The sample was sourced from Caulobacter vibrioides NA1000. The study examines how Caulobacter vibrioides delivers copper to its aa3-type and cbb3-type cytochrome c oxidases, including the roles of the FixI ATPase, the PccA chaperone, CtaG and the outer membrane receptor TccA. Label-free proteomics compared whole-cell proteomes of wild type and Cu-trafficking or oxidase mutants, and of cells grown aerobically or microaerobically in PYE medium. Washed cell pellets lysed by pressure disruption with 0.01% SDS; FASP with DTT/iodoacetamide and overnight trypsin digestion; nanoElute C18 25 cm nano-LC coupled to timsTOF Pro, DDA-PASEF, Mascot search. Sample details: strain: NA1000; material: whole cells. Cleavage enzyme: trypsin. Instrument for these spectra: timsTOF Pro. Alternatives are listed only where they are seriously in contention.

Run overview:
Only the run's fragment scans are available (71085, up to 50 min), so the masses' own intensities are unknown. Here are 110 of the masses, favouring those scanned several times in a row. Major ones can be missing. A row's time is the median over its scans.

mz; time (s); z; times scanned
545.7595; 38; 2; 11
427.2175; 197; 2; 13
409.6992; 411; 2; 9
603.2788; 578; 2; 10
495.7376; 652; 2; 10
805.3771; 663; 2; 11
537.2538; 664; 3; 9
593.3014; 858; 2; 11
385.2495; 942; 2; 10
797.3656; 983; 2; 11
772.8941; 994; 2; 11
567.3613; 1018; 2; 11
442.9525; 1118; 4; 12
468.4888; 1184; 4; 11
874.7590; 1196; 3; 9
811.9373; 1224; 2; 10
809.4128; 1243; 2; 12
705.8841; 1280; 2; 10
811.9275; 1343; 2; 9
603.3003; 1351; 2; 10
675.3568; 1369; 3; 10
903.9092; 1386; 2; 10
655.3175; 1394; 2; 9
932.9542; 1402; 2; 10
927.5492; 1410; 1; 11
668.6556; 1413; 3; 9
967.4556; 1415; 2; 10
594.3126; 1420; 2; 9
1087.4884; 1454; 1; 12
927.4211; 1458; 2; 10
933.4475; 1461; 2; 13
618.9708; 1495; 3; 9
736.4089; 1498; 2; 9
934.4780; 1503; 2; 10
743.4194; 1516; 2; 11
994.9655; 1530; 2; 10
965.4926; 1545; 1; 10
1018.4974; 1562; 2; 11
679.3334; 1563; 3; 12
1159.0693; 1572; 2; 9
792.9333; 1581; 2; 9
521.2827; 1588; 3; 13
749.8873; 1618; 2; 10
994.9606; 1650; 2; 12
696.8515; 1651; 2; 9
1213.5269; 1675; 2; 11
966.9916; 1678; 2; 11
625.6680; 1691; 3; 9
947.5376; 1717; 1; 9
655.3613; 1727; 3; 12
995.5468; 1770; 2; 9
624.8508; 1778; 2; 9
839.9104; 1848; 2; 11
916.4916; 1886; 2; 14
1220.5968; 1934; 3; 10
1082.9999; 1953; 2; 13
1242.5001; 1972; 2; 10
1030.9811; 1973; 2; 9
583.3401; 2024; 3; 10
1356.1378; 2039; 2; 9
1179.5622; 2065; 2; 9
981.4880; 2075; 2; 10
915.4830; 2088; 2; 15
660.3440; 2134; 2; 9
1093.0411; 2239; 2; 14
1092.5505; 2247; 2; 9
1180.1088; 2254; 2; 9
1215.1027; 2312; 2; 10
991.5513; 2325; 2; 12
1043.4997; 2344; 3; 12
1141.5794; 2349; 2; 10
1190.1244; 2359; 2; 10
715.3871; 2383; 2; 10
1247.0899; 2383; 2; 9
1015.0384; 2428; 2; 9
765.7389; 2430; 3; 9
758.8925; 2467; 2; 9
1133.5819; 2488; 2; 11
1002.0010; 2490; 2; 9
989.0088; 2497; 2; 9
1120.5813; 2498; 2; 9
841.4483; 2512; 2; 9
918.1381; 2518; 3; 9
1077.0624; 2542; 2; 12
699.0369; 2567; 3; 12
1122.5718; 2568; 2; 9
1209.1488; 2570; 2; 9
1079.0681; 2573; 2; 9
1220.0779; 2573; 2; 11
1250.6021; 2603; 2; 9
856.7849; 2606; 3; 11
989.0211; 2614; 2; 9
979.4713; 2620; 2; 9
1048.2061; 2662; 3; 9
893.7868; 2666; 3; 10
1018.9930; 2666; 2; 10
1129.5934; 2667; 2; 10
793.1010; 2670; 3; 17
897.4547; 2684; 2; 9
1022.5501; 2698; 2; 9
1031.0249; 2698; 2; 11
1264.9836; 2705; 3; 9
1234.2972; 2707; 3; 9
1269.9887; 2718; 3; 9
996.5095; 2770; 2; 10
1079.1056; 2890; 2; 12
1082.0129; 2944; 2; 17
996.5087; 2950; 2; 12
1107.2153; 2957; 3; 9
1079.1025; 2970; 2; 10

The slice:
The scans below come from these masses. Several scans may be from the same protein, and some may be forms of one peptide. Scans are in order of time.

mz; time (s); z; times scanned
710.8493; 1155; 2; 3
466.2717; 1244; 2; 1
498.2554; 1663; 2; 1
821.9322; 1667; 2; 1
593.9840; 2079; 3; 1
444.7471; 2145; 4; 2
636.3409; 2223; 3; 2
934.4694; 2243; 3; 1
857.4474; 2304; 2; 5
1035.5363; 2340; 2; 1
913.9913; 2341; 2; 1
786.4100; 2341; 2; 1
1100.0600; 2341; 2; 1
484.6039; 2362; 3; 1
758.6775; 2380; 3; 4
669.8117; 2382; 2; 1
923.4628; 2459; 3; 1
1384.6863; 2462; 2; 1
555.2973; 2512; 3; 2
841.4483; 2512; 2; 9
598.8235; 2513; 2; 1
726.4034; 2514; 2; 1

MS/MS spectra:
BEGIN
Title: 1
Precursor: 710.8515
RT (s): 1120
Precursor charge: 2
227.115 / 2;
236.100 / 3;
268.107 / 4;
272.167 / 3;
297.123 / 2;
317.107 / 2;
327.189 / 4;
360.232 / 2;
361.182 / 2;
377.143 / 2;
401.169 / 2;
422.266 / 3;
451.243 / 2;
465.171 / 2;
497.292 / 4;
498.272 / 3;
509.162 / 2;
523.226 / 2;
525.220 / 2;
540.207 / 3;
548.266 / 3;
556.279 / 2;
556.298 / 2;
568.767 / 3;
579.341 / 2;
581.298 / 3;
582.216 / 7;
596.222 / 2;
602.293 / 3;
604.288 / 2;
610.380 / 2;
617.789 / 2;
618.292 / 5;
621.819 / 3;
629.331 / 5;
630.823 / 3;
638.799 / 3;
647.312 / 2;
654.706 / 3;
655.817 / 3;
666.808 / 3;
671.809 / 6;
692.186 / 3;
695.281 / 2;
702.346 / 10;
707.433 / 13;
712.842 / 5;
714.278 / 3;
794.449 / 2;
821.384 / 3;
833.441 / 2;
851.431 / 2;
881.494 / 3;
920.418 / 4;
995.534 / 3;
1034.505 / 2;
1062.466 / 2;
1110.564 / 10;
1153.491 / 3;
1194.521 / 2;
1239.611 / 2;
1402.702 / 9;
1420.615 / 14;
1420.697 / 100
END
Top candidate: YFDNSSPIHGRK 0.99
What each peak is:
| m/z | ion |
|---|---|
| 317.11 | int DNS |
| 360.23 | y3 |
| 377.14 | int FDN |
| 497.29 | y4 |
| 498.27 | y9^2 |
| 540.21 | b4 |
| 610.38 | y5 |
| 629.33 | y11^2 |
| 702.35 | precursor-NH3^2 |
| 707.43 | y6 |
| 714.28 | b6 |
| 794.45 | y7 |
| 881.49 | y8 |
| 995.53 | y9 |
| 1110.56 | y10 |
| 1239.61 | y11-H2O |
| 1420.70 | precursor |

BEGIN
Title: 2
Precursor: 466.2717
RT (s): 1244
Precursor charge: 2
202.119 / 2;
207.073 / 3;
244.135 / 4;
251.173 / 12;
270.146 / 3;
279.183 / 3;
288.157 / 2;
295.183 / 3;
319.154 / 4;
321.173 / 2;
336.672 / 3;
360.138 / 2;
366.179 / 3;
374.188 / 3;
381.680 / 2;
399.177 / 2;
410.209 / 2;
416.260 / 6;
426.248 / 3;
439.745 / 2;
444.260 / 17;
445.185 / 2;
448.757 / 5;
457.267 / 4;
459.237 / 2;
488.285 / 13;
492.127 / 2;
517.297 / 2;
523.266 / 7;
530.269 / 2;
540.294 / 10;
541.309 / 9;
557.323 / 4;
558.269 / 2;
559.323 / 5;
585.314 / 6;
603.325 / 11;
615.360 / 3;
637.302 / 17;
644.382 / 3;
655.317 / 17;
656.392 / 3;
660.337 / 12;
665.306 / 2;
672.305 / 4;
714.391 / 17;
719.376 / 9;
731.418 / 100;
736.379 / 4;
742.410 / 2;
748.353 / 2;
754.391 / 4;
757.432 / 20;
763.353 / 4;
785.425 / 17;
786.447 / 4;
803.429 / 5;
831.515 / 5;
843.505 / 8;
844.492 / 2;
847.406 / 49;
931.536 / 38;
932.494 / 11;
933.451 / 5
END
Top candidate: SLSRPPFK 0.99
What each peak is:
| m/z | ion |
|---|---|
| 270.15 | b3-H2O |
| 288.16 | b3 |
| 416.26 | a4 |
| 426.25 | b4-H2O |
| 444.26 | b4 |
| 457.27 | precursor-H2O^2 |
| 488.29 | y4 |
| 541.31 | b5 |
| 644.38 | y5 |
| 714.39 | y6-NH3 |
| 731.42 | y6 |
| 757.43 | a7 |
| 785.43 | b7 |
| 844.49 | y7 |
| 931.54 | precursor |

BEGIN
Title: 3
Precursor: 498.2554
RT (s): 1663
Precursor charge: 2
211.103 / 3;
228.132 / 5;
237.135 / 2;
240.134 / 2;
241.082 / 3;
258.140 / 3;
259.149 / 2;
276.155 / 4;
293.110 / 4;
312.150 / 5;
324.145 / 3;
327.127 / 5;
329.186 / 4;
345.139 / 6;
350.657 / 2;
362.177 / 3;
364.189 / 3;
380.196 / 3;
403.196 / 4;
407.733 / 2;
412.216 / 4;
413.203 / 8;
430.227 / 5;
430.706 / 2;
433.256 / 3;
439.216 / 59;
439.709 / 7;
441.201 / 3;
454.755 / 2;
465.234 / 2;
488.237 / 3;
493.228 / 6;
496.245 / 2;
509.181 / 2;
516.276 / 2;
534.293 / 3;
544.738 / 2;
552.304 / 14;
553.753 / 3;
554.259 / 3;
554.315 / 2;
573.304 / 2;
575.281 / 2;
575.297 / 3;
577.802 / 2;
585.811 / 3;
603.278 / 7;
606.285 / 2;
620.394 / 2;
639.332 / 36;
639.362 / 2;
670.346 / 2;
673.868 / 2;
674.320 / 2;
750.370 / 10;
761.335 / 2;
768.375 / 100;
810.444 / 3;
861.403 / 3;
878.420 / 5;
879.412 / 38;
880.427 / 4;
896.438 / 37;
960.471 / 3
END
Top candidate: VQESIYEK 0.99
What each peak is:
| m/z | ion |
|---|---|
| 228.13 | b2 |
| 258.14 | y2-H2O |
| 276.16 | y2 |
| 293.11 | int YE |
| 327.13 | int QES-H2O |
| 329.19 | a3 |
| 345.14 | int QES |
| 439.22 | y3 |
| 439.71 | y7-H2O^2 |
| 493.23 | int ESIY |
| 534.29 | y4-H2O |
| 552.30 | y4 |
| 639.33 | y5 |
| 750.37 | y6-H2O |
| 768.38 | y6 |
| 878.42 | y7-H2O |
| 879.41 | y7-NH3 |
| 896.44 | y7 |

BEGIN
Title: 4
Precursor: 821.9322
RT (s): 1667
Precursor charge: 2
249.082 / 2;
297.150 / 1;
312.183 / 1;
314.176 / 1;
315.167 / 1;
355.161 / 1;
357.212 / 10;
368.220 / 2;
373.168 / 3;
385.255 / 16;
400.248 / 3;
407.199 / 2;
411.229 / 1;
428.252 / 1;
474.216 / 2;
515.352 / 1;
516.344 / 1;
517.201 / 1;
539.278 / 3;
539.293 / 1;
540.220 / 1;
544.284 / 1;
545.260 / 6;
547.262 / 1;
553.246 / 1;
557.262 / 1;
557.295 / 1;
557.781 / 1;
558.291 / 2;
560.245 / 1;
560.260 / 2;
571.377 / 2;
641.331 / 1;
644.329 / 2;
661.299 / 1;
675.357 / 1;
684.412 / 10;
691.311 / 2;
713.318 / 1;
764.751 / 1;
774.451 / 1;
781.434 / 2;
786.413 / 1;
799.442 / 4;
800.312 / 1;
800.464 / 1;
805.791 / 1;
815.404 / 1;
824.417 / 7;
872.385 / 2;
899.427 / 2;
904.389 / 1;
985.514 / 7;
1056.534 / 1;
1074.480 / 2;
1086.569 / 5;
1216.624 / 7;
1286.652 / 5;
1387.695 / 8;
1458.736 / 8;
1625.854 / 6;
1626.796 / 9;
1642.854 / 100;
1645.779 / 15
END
Top candidate: ALATAETWDNGKPIR 0.99
What each peak is:
| m/z | ion |
|---|---|
| 357.21 | b4 |
| 385.26 | y3 |
| 428.25 | b5 |
| 517.20 | int TWDN |
| 539.28 | b6-H2O |
| 557.30 | b6 |
| 684.41 | y6 |
| 781.43 | y7-H2O |
| 786.41 | y14^2 |
| 799.44 | y7 |
| 985.51 | y8 |
| 1086.57 | y9 |
| 1286.65 | y11 |
| 1387.70 | y12 |
| 1458.74 | y13 |
| 1642.85 | precursor |

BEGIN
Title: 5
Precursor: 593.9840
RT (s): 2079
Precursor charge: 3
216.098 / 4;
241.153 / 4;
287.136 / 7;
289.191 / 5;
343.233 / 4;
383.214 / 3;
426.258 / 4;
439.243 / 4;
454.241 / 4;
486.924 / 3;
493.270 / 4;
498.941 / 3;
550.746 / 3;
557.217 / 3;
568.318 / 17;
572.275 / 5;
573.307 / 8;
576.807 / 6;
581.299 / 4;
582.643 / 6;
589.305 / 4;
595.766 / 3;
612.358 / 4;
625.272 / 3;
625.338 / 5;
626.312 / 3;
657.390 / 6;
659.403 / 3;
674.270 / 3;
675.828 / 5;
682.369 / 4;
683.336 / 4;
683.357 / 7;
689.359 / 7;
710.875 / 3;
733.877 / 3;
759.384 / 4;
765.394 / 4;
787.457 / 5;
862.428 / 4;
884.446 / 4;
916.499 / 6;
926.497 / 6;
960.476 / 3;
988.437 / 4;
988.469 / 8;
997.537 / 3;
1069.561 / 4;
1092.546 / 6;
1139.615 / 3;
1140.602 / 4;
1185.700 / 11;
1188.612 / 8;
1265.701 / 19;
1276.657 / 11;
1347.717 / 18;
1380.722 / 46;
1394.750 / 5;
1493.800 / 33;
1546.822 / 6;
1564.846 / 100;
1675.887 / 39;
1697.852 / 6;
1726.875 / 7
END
Top candidate: SQAIDIERALDAAHAAK 0.99
What each peak is:
| m/z | ion |
|---|---|
| 216.10 | b2 |
| 287.14 | b3 |
| 289.19 | y3 |
| 568.32 | y6 |
| 576.81 | y11^2 |
| 683.36 | y7 |
| 1265.70 | y12 |
| 1380.72 | y13 |
| 1493.80 | y14 |
| 1546.82 | y15-H2O |
| 1564.85 | y15 |
| 1675.89 | y16-NH3 |

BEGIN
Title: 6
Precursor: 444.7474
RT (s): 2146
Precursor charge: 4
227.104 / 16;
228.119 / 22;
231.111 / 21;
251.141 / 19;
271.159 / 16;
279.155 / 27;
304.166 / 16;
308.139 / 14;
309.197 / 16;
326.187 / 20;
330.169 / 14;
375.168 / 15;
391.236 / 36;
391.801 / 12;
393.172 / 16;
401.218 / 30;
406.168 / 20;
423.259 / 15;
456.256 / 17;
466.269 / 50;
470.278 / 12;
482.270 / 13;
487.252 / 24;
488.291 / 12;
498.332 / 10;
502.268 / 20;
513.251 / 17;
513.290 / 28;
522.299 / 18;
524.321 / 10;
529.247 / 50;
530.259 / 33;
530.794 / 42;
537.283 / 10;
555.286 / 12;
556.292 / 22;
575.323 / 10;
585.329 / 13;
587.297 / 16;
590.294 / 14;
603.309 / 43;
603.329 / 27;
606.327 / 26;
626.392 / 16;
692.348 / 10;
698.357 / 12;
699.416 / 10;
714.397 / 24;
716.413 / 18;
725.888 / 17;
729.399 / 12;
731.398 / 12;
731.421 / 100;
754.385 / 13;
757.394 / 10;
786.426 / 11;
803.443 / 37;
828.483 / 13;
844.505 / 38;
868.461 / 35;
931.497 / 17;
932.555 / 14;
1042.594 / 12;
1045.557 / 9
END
Compared with scan 2, the neutral mass is about 844.43 Da heavier. Recurring here: scan 2's y4, y6 and y7.
Top candidate: TKPEFIESLSRPPFK 0.99
What each peak is:
| m/z | ion |
|---|---|
| 309.20 | b3-H2O |
| 330.17 | int IES |
| 391.24 | y3 |
| 466.27 | y8^2 |
| 470.28 | y4-H2O |
| 487.25 | int PEFI |
| 488.29 | y4 |
| 502.27 | int KPEF |
| 530.79 | y9^2 |
| 575.32 | a5 |
| 603.31 | b5 |
| 714.40 | y6-NH3 |
| 731.42 | y6 |
| 844.51 | y7 |
| 1045.56 | b9 |

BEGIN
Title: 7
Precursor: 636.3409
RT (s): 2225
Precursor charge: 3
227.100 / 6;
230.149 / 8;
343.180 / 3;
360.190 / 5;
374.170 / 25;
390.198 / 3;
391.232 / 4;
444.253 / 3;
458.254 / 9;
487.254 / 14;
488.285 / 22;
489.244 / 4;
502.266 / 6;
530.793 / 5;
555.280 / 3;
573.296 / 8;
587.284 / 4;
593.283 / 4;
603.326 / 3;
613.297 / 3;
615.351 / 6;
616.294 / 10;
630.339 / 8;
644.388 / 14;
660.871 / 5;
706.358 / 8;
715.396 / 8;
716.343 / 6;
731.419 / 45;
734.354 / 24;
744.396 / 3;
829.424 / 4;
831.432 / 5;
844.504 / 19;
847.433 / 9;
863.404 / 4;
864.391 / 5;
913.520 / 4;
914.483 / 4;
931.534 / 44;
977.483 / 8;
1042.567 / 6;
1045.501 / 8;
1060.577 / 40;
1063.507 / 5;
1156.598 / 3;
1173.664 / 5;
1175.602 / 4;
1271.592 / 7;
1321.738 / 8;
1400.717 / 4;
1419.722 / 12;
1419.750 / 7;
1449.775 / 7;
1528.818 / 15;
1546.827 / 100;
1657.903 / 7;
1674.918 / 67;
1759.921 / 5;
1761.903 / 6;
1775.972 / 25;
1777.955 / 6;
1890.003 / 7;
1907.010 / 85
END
Against scan 6, the neutral mass is about 131.04 Da heavier. Recurring here: that scan's y3, y4, y6, y7 and y9^2. Shifted by that mass: scan 6's b5 to 734.35 (b6 here).
Top candidate: MTKPEFIESLSRPPFK 0.99
What each peak is:
| m/z | ion |
|---|---|
| 227.10 | int PE |
| 230.15 | int TK |
| 343.18 | b3-H2O |
| 374.17 | int PEF |
| 391.23 | y3 |
| 444.25 | int SLSR |
| 487.25 | int PEFI |
| 488.29 | y4 |
| 502.27 | int KPEF |
| 530.79 | y9^2 |
| 587.28 | b5 |
| 616.29 | int PEFIE |
| 630.34 | precursor-H2O^3 |
| 644.39 | y5 |
| 660.87 | y11^2 |
| 706.36 | a6 |
| 716.34 | b6-H2O |
| 731.42 | y6 |
| 734.35 | b6 |
| 829.42 | b7-H2O |
| 844.50 | y7 |
| 847.43 | b7 |
| 913.52 | y8-H2O |
| 931.53 | y8 |
| 1042.57 | y9-H2O |
| 1045.50 | b9-H2O |
| 1060.58 | y9 |
| 1063.51 | b9 |
| 1173.66 | y10 |
| 1419.72 | b12 |
| 1449.78 | y12 |
| 1528.82 | y13-H2O |
| 1546.83 | y13 |
| 1657.90 | y14-NH3 |
| 1674.92 | y14 |
| 1775.97 | y15 |
| 1907.01 | precursor |

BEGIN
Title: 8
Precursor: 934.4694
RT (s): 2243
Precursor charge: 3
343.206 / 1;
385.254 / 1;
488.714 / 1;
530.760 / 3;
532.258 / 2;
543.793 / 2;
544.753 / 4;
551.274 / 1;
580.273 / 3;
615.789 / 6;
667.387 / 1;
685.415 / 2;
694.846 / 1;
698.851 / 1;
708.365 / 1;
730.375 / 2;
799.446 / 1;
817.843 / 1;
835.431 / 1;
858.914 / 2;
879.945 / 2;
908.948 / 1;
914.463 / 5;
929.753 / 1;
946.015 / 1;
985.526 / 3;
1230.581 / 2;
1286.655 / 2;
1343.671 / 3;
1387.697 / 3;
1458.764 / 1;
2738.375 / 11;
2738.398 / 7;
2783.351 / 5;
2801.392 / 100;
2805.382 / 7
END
Relative to scan 4, the neutral mass is about 1158.54 Da heavier. The peaks in common include that scan's y3, y7, y8, y11 and y12.
Top candidate: IADRM(+15.99)EENLAALATAETWDNGKPIR 0.90
What each peak is:
| m/z | ion |
|---|---|
| 385.25 | y3 |
| 543.79 | y9^2 |
| 544.75 | b9^2 |
| 580.27 | b10^2 |
| 615.79 | b11^2 |
| 667.39 | y6-NH3 |
| 698.85 | b13-H2O^2 |
| 799.45 | y7 |
| 908.95 | b17^2 |
| 985.53 | y8 |
| 1230.58 | b11 |
| 1286.66 | y11 |
| 1343.67 | b12 |
| 1387.70 | y12 |
| 2801.39 | precursor |

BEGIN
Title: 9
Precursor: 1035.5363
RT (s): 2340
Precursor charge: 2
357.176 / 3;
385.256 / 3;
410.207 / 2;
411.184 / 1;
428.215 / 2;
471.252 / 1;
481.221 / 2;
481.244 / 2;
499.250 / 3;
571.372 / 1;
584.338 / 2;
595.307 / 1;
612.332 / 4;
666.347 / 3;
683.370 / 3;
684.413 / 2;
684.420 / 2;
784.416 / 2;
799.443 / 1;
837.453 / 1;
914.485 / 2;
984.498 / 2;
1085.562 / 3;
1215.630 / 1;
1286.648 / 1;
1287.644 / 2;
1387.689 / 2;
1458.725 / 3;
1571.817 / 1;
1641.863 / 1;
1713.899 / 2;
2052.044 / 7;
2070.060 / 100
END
Compared with scan 4, the neutral mass is about 427.21 Da heavier. The peaks in common include scan 4's y3, y6, y7, y11, y12 and y13. Moved by the same mass: scan 4's b4 to 784.42 (b8 here), b6 to 984.50 (b10 here).
Top candidate: ENLAALATAETWDNGKPIR 0.99
What each peak is:
| m/z | ion |
|---|---|
| 357.18 | b3 |
| 385.26 | y3 |
| 410.21 | b4-H2O |
| 411.18 | b4-NH3 |
| 428.22 | b4 |
| 471.25 | a5 |
| 481.24 | b5-H2O |
| 499.25 | b5 |
| 584.34 | a6 |
| 595.31 | b6-NH3 |
| 612.33 | b6 |
| 666.35 | b7-NH3 |
| 683.37 | b7 |
| 684.41 | y6 |
| 784.42 | b8 |
| 799.44 | y7 |
| 837.45 | b9-H2O |
| 984.50 | b10 |
| 1085.56 | b11 |
| 1215.63 | y10 |
| 1286.65 | y11 |
| 1287.64 | y11 iso1 |
| 1387.69 | y12 |
| 1458.73 | y13 |
| 1571.82 | y14 |
| 1713.90 | y16 |
| 2070.06 | precursor |

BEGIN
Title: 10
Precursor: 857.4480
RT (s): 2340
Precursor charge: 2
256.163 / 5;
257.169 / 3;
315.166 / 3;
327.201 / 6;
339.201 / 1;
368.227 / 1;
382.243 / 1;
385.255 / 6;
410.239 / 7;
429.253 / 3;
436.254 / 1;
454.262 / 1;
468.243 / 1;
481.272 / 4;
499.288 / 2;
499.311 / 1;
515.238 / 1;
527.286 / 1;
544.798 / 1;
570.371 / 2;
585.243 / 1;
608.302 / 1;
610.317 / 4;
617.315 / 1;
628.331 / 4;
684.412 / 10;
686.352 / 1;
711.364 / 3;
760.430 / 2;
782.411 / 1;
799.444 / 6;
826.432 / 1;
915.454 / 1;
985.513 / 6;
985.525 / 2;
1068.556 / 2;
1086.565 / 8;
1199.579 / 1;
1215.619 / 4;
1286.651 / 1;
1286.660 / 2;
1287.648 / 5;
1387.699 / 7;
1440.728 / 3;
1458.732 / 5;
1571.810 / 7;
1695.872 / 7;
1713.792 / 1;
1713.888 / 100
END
Relative to scan 4, this peptide measures about 71.03 Da heavier. The peaks in common include scan 4's y3, y6, y7, y8, y9, y11, y12 and y13. Shifted by that mass: scan 4's b5 to 499.29 (b6 here), b6 to 628.33 (b7 here).
Top candidate: AALATAETWDNGKPIR 0.99
What each peak is:
| m/z | ion |
|---|---|
| 256.16 | b3 |
| 327.20 | b4 |
| 368.23 | y3-NH3 |
| 385.26 | y3 |
| 410.24 | b5-H2O |
| 481.27 | b6-H2O |
| 499.29 | b6 |
| 570.37 | y5 |
| 608.30 | y10^2 |
| 610.32 | b7-H2O |
| 628.33 | b7 |
| 684.41 | y6 |
| 711.36 | b8-H2O |
| 782.41 | y7-NH3 |
| 799.44 | y7 |
| 915.45 | b9 |
| 985.53 | y8 |
| 1068.56 | y9-H2O |
| 1086.57 | y9 |
| 1215.62 | y10 |
| 1286.65 | y11 |
| 1387.70 | y12 |
| 1440.73 | y13-H2O |
| 1458.73 | y13 |
| 1571.81 | y14 |
| 1713.89 | precursor |

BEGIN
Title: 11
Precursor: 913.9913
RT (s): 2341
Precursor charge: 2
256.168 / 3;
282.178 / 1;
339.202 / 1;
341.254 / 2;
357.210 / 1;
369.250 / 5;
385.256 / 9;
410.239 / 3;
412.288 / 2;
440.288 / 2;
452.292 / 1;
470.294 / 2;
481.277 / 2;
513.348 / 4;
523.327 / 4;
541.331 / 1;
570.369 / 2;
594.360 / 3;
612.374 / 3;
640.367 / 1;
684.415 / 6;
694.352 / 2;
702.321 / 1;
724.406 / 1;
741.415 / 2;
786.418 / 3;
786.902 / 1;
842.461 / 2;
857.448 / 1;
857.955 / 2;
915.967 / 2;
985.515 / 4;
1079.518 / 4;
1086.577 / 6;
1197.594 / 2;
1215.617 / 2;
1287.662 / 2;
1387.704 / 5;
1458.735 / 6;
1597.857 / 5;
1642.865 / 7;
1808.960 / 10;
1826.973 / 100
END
Compared with scan 10, the neutral mass is about 113.09 Da heavier. Shared peaks include scan 10's y3, y5, y6, y8, y9, y10, y12 and y13. Shifted by that mass: scan 10's b3 to 369.25 (b4 here), b4 to 440.29 (b5 here), b6 to 612.37 (b7 here), b7 to 741.42 (b8 here).
Top candidate: LAALATAETWDNGKPIR 0.99
What each peak is:
| m/z | ion |
|---|---|
| 256.17 | b3 |
| 341.25 | a4 |
| 357.21 | int ALAT |
| 369.25 | b4 |
| 385.26 | y3 |
| 440.29 | b5 |
| 513.35 | y4 |
| 523.33 | b6-H2O |
| 541.33 | b6 |
| 570.37 | y5 |
| 594.36 | b7-H2O |
| 612.37 | b7 |
| 684.42 | y6 |
| 694.35 | y12^2 |
| 741.42 | b8 |
| 786.42 | y14^2 |
| 842.46 | b9 |
| 857.45 | y16^2 |
| 857.96 | y16^2 iso1 |
| 985.52 | y8 |
| 1086.58 | y9 |
| 1197.59 | y10-H2O |
| 1215.62 | y10 |
| 1387.70 | y12 |
| 1458.74 | y13 |
| 1642.87 | y15 |
| 1826.97 | precursor |

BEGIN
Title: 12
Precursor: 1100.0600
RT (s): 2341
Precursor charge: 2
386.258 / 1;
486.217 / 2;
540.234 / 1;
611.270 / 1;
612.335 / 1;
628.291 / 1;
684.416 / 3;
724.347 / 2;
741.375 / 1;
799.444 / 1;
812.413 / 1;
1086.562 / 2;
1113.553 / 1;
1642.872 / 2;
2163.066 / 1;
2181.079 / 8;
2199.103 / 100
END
Compared with scan 9, this peptide measures about 129.05 Da heavier. The peaks in common include that scan's y6 and y7. Shifted by that mass: scan 9's b3 to 486.22 (b4 here), b5 to 628.29 (b6 here), b6 to 741.38 (b7 here), b7 to 812.41 (b8 here), b10 to 1113.55 (b11 here).
Top candidate: EENLAALATAETWDNGKPIR 0.90
What each peak is:
| m/z | ion |
|---|---|
| 486.22 | b4 |
| 540.23 | b5-NH3 |
| 611.27 | b6-NH3 |
| 628.29 | b6 |
| 684.42 | y6 |
| 724.35 | b7-NH3 |
| 741.38 | b7 |
| 799.44 | y7 |
| 812.41 | b8 |
| 1086.56 | y9 |
| 1113.55 | b11 |
| 1642.87 | y15 |
| 2199.10 | precursor |

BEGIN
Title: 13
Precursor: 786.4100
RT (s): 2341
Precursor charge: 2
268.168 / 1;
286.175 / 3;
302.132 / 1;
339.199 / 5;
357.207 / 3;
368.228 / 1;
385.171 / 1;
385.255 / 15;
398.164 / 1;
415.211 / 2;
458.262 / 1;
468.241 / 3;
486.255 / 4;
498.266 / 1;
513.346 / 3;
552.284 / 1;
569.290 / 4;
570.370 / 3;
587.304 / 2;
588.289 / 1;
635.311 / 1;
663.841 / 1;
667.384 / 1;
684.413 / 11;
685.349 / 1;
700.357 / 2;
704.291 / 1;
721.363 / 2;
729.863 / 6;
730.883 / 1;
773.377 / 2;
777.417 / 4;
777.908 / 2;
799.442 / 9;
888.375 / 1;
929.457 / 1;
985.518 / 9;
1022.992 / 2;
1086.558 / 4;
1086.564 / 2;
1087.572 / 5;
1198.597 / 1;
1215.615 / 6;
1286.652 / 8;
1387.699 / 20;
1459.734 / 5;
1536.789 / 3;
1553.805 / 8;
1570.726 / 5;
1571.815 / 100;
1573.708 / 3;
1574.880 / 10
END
Against scan 4, this peptide measures about 71.04 Da lighter. The peaks in common include scan 4's y3, y6, y7, y8, y9, y11 and y12. Shifted by that mass: scan 4's b4 to 286.18 (b3 here), b5 to 357.21 (b4 here), b6 to 486.26 (b5 here).
Top candidate: LATAETWDNGKPIR 0.99
What each peak is:
| m/z | ion |
|---|---|
| 268.17 | b3-H2O |
| 286.18 | b3 |
| 302.13 | int TAE |
| 339.20 | b4-H2O |
| 357.21 | b4 |
| 368.23 | y3-NH3 |
| 385.26 | y3 |
| 458.26 | a5 |
| 468.24 | b5-H2O |
| 486.26 | b5 |
| 513.35 | y4 |
| 569.29 | b6-H2O |
| 570.37 | y5 |
| 587.30 | b6 |
| 635.31 | y11-NH3^2 |
| 667.38 | y6-NH3 |
| 684.41 | y6 |
| 685.35 | y12-H2O^2 |
| 721.36 | y13-NH3^2 |
| 729.86 | y13^2 |
| 773.38 | b7 |
| 777.42 | precursor-H2O^2 |
| 777.91 | precursor-NH3^2 |
| 799.44 | y7 |
| 985.52 | y8 |
| 1086.56 | y9 |
| 1198.60 | y10-NH3 |
| 1215.62 | y10 |
| 1286.65 | y11 |
| 1387.70 | y12 |
| 1571.82 | precursor |

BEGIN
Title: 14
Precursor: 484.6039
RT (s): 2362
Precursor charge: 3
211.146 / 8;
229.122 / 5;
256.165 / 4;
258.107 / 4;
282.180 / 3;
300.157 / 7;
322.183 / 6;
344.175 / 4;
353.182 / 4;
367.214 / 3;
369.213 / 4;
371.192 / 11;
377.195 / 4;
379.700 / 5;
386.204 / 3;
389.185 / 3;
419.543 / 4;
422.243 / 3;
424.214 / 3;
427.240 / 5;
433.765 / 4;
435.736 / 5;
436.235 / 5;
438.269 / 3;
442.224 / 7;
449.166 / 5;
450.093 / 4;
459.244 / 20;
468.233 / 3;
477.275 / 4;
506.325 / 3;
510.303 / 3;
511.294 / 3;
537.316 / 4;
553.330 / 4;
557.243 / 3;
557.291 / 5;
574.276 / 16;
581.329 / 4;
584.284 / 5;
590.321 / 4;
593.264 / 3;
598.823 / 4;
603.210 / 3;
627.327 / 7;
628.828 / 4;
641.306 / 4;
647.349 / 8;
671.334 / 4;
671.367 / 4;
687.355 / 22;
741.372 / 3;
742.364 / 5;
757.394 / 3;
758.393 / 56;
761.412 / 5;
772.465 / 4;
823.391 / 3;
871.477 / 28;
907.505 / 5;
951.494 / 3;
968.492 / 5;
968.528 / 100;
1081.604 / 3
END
Top candidate: LAADIPLAIDHFR 0.99
What each peak is:
| m/z | ion |
|---|---|
| 256.17 | b3 |
| 258.11 | int AAD |
| 282.18 | int PLA |
| 300.16 | int ADI |
| 322.18 | y2 |
| 353.18 | b4-H2O |
| 371.19 | b4 |
| 379.70 | y6^2 |
| 427.24 | y7-H2O^2 |
| 436.24 | y7^2 |
| 442.22 | y3-NH3 |
| 459.24 | y3 |
| 553.33 | a6 |
| 557.24 | y4-NH3 |
| 574.28 | y4 |
| 581.33 | b6 |
| 598.82 | y10^2 |
| 647.35 | int PLAIDH |
| 687.36 | y5 |
| 741.37 | y6-NH3 |
| 758.39 | y6 |
| 871.48 | y7 |
| 951.49 | y8-NH3 |
| 968.53 | y8 |
| 1081.60 | y9 |

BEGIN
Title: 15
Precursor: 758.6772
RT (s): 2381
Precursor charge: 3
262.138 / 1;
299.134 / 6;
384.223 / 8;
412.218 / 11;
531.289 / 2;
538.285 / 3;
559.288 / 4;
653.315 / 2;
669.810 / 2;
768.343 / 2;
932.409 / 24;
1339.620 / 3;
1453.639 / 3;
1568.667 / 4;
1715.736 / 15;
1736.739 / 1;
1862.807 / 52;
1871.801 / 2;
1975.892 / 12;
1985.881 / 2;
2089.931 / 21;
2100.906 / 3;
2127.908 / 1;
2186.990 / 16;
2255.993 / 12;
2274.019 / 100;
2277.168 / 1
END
Top candidate: SPNIFFDDVAREDDDYLDK 0.99
What each peak is:
| m/z | ion |
|---|---|
| 262.14 | y2 |
| 299.13 | b3 |
| 384.22 | a4 |
| 412.22 | b4 |
| 531.29 | a5 |
| 538.29 | y4 |
| 559.29 | b5 |
| 653.32 | y5 |
| 669.81 | y11^2 |
| 768.34 | y6 |
| 1453.64 | y12 |
| 1568.67 | y13 |
| 1715.74 | y14 |
| 1736.74 | b15 |
| 1862.81 | y15 |
| 1975.89 | y16 |
| 2089.93 | y17 |
| 2127.91 | b18 |
| 2186.99 | y18 |
| 2274.02 | precursor |

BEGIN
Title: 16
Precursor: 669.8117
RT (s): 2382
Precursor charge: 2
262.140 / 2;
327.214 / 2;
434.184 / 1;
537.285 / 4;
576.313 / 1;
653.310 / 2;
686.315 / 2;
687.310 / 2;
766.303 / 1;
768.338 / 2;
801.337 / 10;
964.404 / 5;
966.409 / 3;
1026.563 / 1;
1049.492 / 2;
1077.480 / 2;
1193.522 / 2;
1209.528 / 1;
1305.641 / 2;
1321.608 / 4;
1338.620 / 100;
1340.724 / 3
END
Against scan 15, this peptide measures about 935.40 Da lighter. The peaks in common include scan 15's y2, y5 and y6. Moved by the same mass: that scan's b15 to 801.34 (b7 here).
Top candidate: VAREDDDYLDK 0.99
What each peak is:
| m/z | ion |
|---|---|
| 262.14 | y2 |
| 327.21 | b3 |
| 653.31 | y5 |
| 686.32 | b6 |
| 768.34 | y6 |
| 801.34 | b7 |
| 964.40 | b8 |
| 1049.49 | a9 |
| 1077.48 | b9 |
| 1338.62 | precursor |

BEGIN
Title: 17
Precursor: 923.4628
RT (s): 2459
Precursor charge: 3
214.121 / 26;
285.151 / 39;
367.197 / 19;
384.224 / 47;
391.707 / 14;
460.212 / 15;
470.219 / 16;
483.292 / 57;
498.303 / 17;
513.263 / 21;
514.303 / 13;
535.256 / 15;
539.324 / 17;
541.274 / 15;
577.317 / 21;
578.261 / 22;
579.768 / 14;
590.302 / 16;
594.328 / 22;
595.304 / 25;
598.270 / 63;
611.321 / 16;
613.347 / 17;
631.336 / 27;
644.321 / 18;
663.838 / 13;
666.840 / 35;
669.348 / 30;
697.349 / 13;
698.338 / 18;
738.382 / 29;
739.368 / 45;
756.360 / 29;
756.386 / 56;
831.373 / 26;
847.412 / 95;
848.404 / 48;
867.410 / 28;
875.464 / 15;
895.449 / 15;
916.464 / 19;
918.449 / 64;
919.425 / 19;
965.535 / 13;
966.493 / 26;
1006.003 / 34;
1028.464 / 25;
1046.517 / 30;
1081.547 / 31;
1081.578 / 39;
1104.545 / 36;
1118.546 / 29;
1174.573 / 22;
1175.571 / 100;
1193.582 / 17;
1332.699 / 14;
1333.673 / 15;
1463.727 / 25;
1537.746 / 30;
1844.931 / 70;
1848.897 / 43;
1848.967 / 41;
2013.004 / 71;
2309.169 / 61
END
Top candidate: VNAVVQ(+0.98)GSPLDPATMIGAQASEEQLNK 0.98
What each peak is:
| m/z | ion |
|---|---|
| 214.12 | b2 |
| 285.15 | b3 |
| 367.20 | b4-NH3 |
| 384.22 | b4 |
| 483.29 | b5 |
| 594.33 | b6-H2O |
| 595.30 | b6-NH3 |
| 631.34 | y5 |
| 644.32 | y12^2 |
| 669.35 | b7 |
| 738.38 | b8-H2O |
| 739.37 | b8-NH3 |
| 756.39 | b8 |
| 847.41 | y7 |
| 918.45 | y8 |
| 1046.52 | y9 |
| 1081.55 | b11 |
| 1174.57 | y11 |
| 1332.70 | b14-H2O |
| 1333.67 | b14-NH3 |
| 1463.73 | b15-H2O |
| 2013.00 | y19 |

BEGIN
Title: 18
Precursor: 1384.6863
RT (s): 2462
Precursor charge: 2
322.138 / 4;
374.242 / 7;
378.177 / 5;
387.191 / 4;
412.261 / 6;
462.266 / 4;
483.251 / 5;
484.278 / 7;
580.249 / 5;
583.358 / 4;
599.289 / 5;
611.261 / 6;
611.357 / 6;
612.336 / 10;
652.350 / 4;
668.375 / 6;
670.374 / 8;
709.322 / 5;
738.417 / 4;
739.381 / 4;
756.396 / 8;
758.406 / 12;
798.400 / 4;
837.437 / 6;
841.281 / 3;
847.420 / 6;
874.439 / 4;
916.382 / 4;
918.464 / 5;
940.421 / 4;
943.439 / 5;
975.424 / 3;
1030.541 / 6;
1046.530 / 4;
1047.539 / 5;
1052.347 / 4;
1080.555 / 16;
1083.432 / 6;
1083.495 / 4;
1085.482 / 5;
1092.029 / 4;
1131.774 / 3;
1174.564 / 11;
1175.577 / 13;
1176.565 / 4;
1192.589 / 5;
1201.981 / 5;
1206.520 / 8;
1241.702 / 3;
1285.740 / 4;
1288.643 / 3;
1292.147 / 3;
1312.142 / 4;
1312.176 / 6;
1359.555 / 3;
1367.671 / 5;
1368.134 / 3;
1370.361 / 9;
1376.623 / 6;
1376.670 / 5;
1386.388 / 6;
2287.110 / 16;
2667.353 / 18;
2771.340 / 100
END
Same neutral mass as scan 17, at another charge and at about the same time. A modification may sit on another residue here, which would move the fragments between the two sites. Shared peaks include that scan's b8, y7, y8, y9 and y11.
Top candidate: VN(+0.98)AVVQGSPLDPATMIGAQASEEQLNK 0.75; VNAVVQGSPLDPATMIGAQ(+0.98)ASEEQLNK 0.05
Localization is not certain.
What each peak is (top candidate):
| m/z | ion |
|---|---|
| 374.24 | y3 |
| 484.28 | b5 |
| 612.34 | b6 |
| 756.40 | b8 |
| 847.42 | y7 |
| 918.46 | y8 |
| 1046.53 | y9 |
| 1047.54 | y9 iso1 |
| 1174.56 | y11 |
| 1175.58 | y11 iso1 |
| 1192.59 | y23^2 |

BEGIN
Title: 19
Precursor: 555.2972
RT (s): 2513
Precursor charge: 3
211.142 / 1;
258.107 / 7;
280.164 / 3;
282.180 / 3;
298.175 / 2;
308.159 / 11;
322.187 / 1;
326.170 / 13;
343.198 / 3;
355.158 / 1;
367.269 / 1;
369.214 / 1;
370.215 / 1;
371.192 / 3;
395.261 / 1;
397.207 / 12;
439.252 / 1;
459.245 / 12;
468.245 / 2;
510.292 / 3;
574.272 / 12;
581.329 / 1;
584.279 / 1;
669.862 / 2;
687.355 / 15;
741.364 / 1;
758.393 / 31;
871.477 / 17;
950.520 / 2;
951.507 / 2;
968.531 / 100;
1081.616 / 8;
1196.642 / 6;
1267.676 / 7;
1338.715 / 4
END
Compared with scan 14, this peptide measures about 212.08 Da heavier. Recurring here: scan 14's y2, y3, y4, y5, y6, y7, y8 and y9. Shifted by that mass: that scan's b3 to 468.25 (b5 here).
Top candidate: (-18.01)-ETLAADIPLAIDHFR 0.70
What each peak is:
| m/z | ion |
|---|---|
| 211.14 | int IP |
| 258.11 | int AAD |
| 282.18 | int PLA |
| 298.18 | a3 |
| 308.16 | b3-H2O |
| 322.19 | y2 |
| 326.17 | b3 |
| 369.21 | a4 |
| 371.19 | int LAAD |
| 395.26 | int IPLA |
| 397.21 | b4 |
| 439.25 | int DIPL |
| 459.25 | y3 |
| 468.25 | b5 |
| 510.29 | int PLAID |
| 574.27 | y4 |
| 669.86 | y12^2 |
| 687.36 | y5 |
| 741.36 | y6-NH3 |
| 758.39 | y6 |
| 871.48 | y7 |
| 950.52 | y8-H2O |
| 951.51 | y8-NH3 |
| 968.53 | y8 |
| 1081.62 | y9 |
| 1196.64 | y10 |
| 1267.68 | y11 |
| 1338.72 | y12 |

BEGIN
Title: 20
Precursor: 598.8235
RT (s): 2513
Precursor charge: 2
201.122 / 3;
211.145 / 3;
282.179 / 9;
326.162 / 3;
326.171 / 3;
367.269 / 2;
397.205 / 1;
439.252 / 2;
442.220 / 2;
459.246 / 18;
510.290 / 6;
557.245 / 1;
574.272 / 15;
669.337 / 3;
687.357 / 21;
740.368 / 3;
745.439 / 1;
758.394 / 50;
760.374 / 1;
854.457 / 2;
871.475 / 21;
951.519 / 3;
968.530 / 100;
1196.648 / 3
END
Relative to scan 14, this peptide measures about 255.16 Da lighter. Recurring here: scan 14's y3, y4, y5, y6, y7 and y8. Moved by the same mass: scan 14's b6 to 326.17 (b3 here).
Top candidate: DIPLAIDHFR 0.99
What each peak is:
| m/z | ion |
|---|---|
| 201.12 | a2 |
| 211.15 | int IP |
| 282.18 | int PLA |
| 326.17 | b3 |
| 439.25 | b4 |
| 442.22 | y3-NH3 |
| 459.25 | y3 |
| 510.29 | b5 |
| 557.25 | y4-NH3 |
| 574.27 | y4 |
| 687.36 | y5 |
| 758.39 | y6 |
| 854.46 | y7-NH3 |
| 871.48 | y7 |
| 968.53 | y8 |
| 1196.65 | precursor |

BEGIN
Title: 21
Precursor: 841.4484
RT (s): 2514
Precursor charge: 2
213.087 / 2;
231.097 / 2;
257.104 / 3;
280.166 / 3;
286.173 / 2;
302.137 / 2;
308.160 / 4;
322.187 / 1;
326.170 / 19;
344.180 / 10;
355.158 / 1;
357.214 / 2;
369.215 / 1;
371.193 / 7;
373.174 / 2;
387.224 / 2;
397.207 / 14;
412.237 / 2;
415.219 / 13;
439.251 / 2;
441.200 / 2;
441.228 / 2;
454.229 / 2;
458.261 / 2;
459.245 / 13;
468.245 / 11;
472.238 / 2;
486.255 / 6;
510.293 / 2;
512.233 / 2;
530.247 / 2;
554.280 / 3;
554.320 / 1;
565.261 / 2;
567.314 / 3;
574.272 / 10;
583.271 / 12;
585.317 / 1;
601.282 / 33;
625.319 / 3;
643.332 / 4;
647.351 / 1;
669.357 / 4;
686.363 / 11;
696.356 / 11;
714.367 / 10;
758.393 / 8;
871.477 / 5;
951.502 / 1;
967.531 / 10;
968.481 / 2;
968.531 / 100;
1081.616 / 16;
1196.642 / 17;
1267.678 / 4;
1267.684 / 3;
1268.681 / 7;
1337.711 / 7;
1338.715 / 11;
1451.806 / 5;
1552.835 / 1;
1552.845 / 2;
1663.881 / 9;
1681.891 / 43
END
Compared with scan 14, the neutral mass is about 230.09 Da heavier. Shared peaks include that scan's y2, y3, y4, y6, y7, y8 and y9. Moved by the same mass: that scan's b3 to 486.26 (b5 here), b4 to 601.28 (b6 here).
Top candidate: ETLAADIPLAIDHFR 0.99
What each peak is:
| m/z | ion |
|---|---|
| 213.09 | b2-H2O |
| 231.10 | b2 |
| 322.19 | y2 |
| 326.17 | b3-H2O |
| 344.18 | b3 |
| 357.21 | int TLAA |
| 371.19 | int LAAD |
| 387.22 | a4 |
| 397.21 | b4-H2O |
| 415.22 | b4 |
| 439.25 | int DIPL |
| 458.26 | a5 |
| 459.25 | y3 |
| 468.25 | b5-H2O |
| 486.26 | b5 |
| 510.29 | int PLAID |
| 574.27 | y4 |
| 583.27 | b6-H2O |
| 601.28 | b6 |
| 647.35 | int PLAIDH |
| 696.36 | b7-H2O |
| 714.37 | b7 |
| 758.39 | y6 |
| 871.48 | y7 |
| 951.50 | y8-NH3 |
| 968.53 | y8 |
| 1081.62 | y9 |
| 1196.64 | y10 |
| 1267.68 | y11 |
| 1338.72 | y12 |
| 1451.81 | y13 |
| 1552.85 | y14 |
| 1681.89 | precursor |

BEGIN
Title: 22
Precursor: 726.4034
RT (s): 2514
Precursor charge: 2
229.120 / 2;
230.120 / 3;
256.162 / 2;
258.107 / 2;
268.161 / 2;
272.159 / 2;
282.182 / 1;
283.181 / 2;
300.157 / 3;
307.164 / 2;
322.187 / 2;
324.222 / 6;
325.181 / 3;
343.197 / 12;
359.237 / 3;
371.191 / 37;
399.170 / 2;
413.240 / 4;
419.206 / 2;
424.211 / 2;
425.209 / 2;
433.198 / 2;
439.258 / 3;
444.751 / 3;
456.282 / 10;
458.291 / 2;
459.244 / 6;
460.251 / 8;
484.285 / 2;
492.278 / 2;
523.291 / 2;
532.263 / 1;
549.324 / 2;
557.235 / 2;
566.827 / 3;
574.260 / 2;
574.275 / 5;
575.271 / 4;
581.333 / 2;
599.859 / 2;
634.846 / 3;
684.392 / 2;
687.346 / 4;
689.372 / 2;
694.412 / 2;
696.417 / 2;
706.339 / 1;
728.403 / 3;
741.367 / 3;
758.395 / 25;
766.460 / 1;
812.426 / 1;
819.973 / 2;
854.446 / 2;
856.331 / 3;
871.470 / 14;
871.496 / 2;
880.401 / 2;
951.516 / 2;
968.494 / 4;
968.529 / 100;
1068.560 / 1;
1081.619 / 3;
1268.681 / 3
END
Same neutral mass as scan 14, in a different charge state, but 3 min later. Recurring here: that scan's y2, y3, y4, y5, y6, y7, y8 and y9.
Top candidate: LAADIPLAIDHFR 0.99
What each peak is:
| m/z | ion |
|---|---|
| 229.12 | int DI |
| 256.16 | b3 |
| 258.11 | int AAD |
| 282.18 | int PLA |
| 300.16 | int ADI |
| 322.19 | y2 |
| 343.20 | a4 |
| 371.19 | b4 |
| 413.24 | int LAID |
| 456.28 | a5 |
| 459.24 | y3 |
| 484.29 | b5 |
| 574.28 | y4 |
| 581.33 | b6 |
| 687.35 | y5 |
| 694.41 | b7 |
| 741.37 | y6-NH3 |
| 758.40 | y6 |
| 854.45 | y7-NH3 |
| 871.47 | y7 |
| 951.52 | y8-NH3 |
| 968.53 | y8 |
| 1081.62 | y9 |

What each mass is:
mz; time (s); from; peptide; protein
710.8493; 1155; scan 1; YFDNSSPIHGRK; Aldehyde dehydrogenase (A0A0H3CCV8)
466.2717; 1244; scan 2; SLSRPPFK; Aldehyde dehydrogenase (A0A0H3CCV8)
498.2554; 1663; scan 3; VQESIYEK; Aldehyde dehydrogenase (A0A0H3CCV8)
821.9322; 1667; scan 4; ALATAETWDNGKPIR; Aldehyde dehydrogenase (A0A0H3CCV8)
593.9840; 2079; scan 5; SQAIDIERALDAAHAAK; Aldehyde dehydrogenase (A0A0H3CCV8)
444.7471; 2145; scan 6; TKPEFIESLSRPPFK; Aldehyde dehydrogenase (A0A0H3CCV8)
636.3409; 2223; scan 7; MTKPEFIESLSRPPFK; Aldehyde dehydrogenase (A0A0H3CCV8)
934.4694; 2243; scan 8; IADRM(+15.99)EENLAALATAETWDNGKPIR; Aldehyde dehydrogenase (A0A0H3CCV8)
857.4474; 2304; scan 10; AALATAETWDNGKPIR; Aldehyde dehydrogenase (A0A0H3CCV8)
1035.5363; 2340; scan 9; ENLAALATAETWDNGKPIR; Aldehyde dehydrogenase (A0A0H3CCV8)
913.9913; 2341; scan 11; LAALATAETWDNGKPIR; Aldehyde dehydrogenase (A0A0H3CCV8)
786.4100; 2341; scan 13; LATAETWDNGKPIR; Aldehyde dehydrogenase (A0A0H3CCV8)
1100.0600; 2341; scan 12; EENLAALATAETWDNGKPIR; Aldehyde dehydrogenase (A0A0H3CCV8)
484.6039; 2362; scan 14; LAADIPLAIDHFR; Aldehyde dehydrogenase (A0A0H3CCV8)
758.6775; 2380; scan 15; SPNIFFDDVAREDDDYLDK; Aldehyde dehydrogenase (A0A0H3CCV8)
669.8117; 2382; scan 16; VAREDDDYLDK; Aldehyde dehydrogenase (A0A0H3CCV8)
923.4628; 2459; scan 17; VNAVVQ(+0.98)GSPLDPATMIGAQASEEQLNK; Aldehyde dehydrogenase (A0A0H3CCV8)
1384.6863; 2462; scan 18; VN(+0.98)AVVQGSPLDPATMIGAQASEEQLNK (uncertain); Aldehyde dehydrogenase (A0A0H3CCV8), if the peptide is right
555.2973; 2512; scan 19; (-18.01)-ETLAADIPLAIDHFR (uncertain); Aldehyde dehydrogenase (A0A0H3CCV8), if the peptide is right
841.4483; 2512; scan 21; ETLAADIPLAIDHFR; Aldehyde dehydrogenase (A0A0H3CCV8)
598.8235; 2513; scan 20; DIPLAIDHFR; Aldehyde dehydrogenase (A0A0H3CCV8)
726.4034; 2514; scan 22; LAADIPLAIDHFR; Aldehyde dehydrogenase (A0A0H3CCV8)

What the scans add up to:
- Scans 1, 2, 3, 4, 5, 6, 7, 8, 9, 10, 11, 12, 13, 14, 15, 16, 17, 20, 21 and 22: 19 peptides of Aldehyde dehydrogenase (CCNA_03695, A0A0H3CCV8). These scans cover residues 1-16, 35-46, 53-69, 87-126, 267-285, 309-316 and 325-351 of its 506 residues. Scans 18 and 19 may belong here too.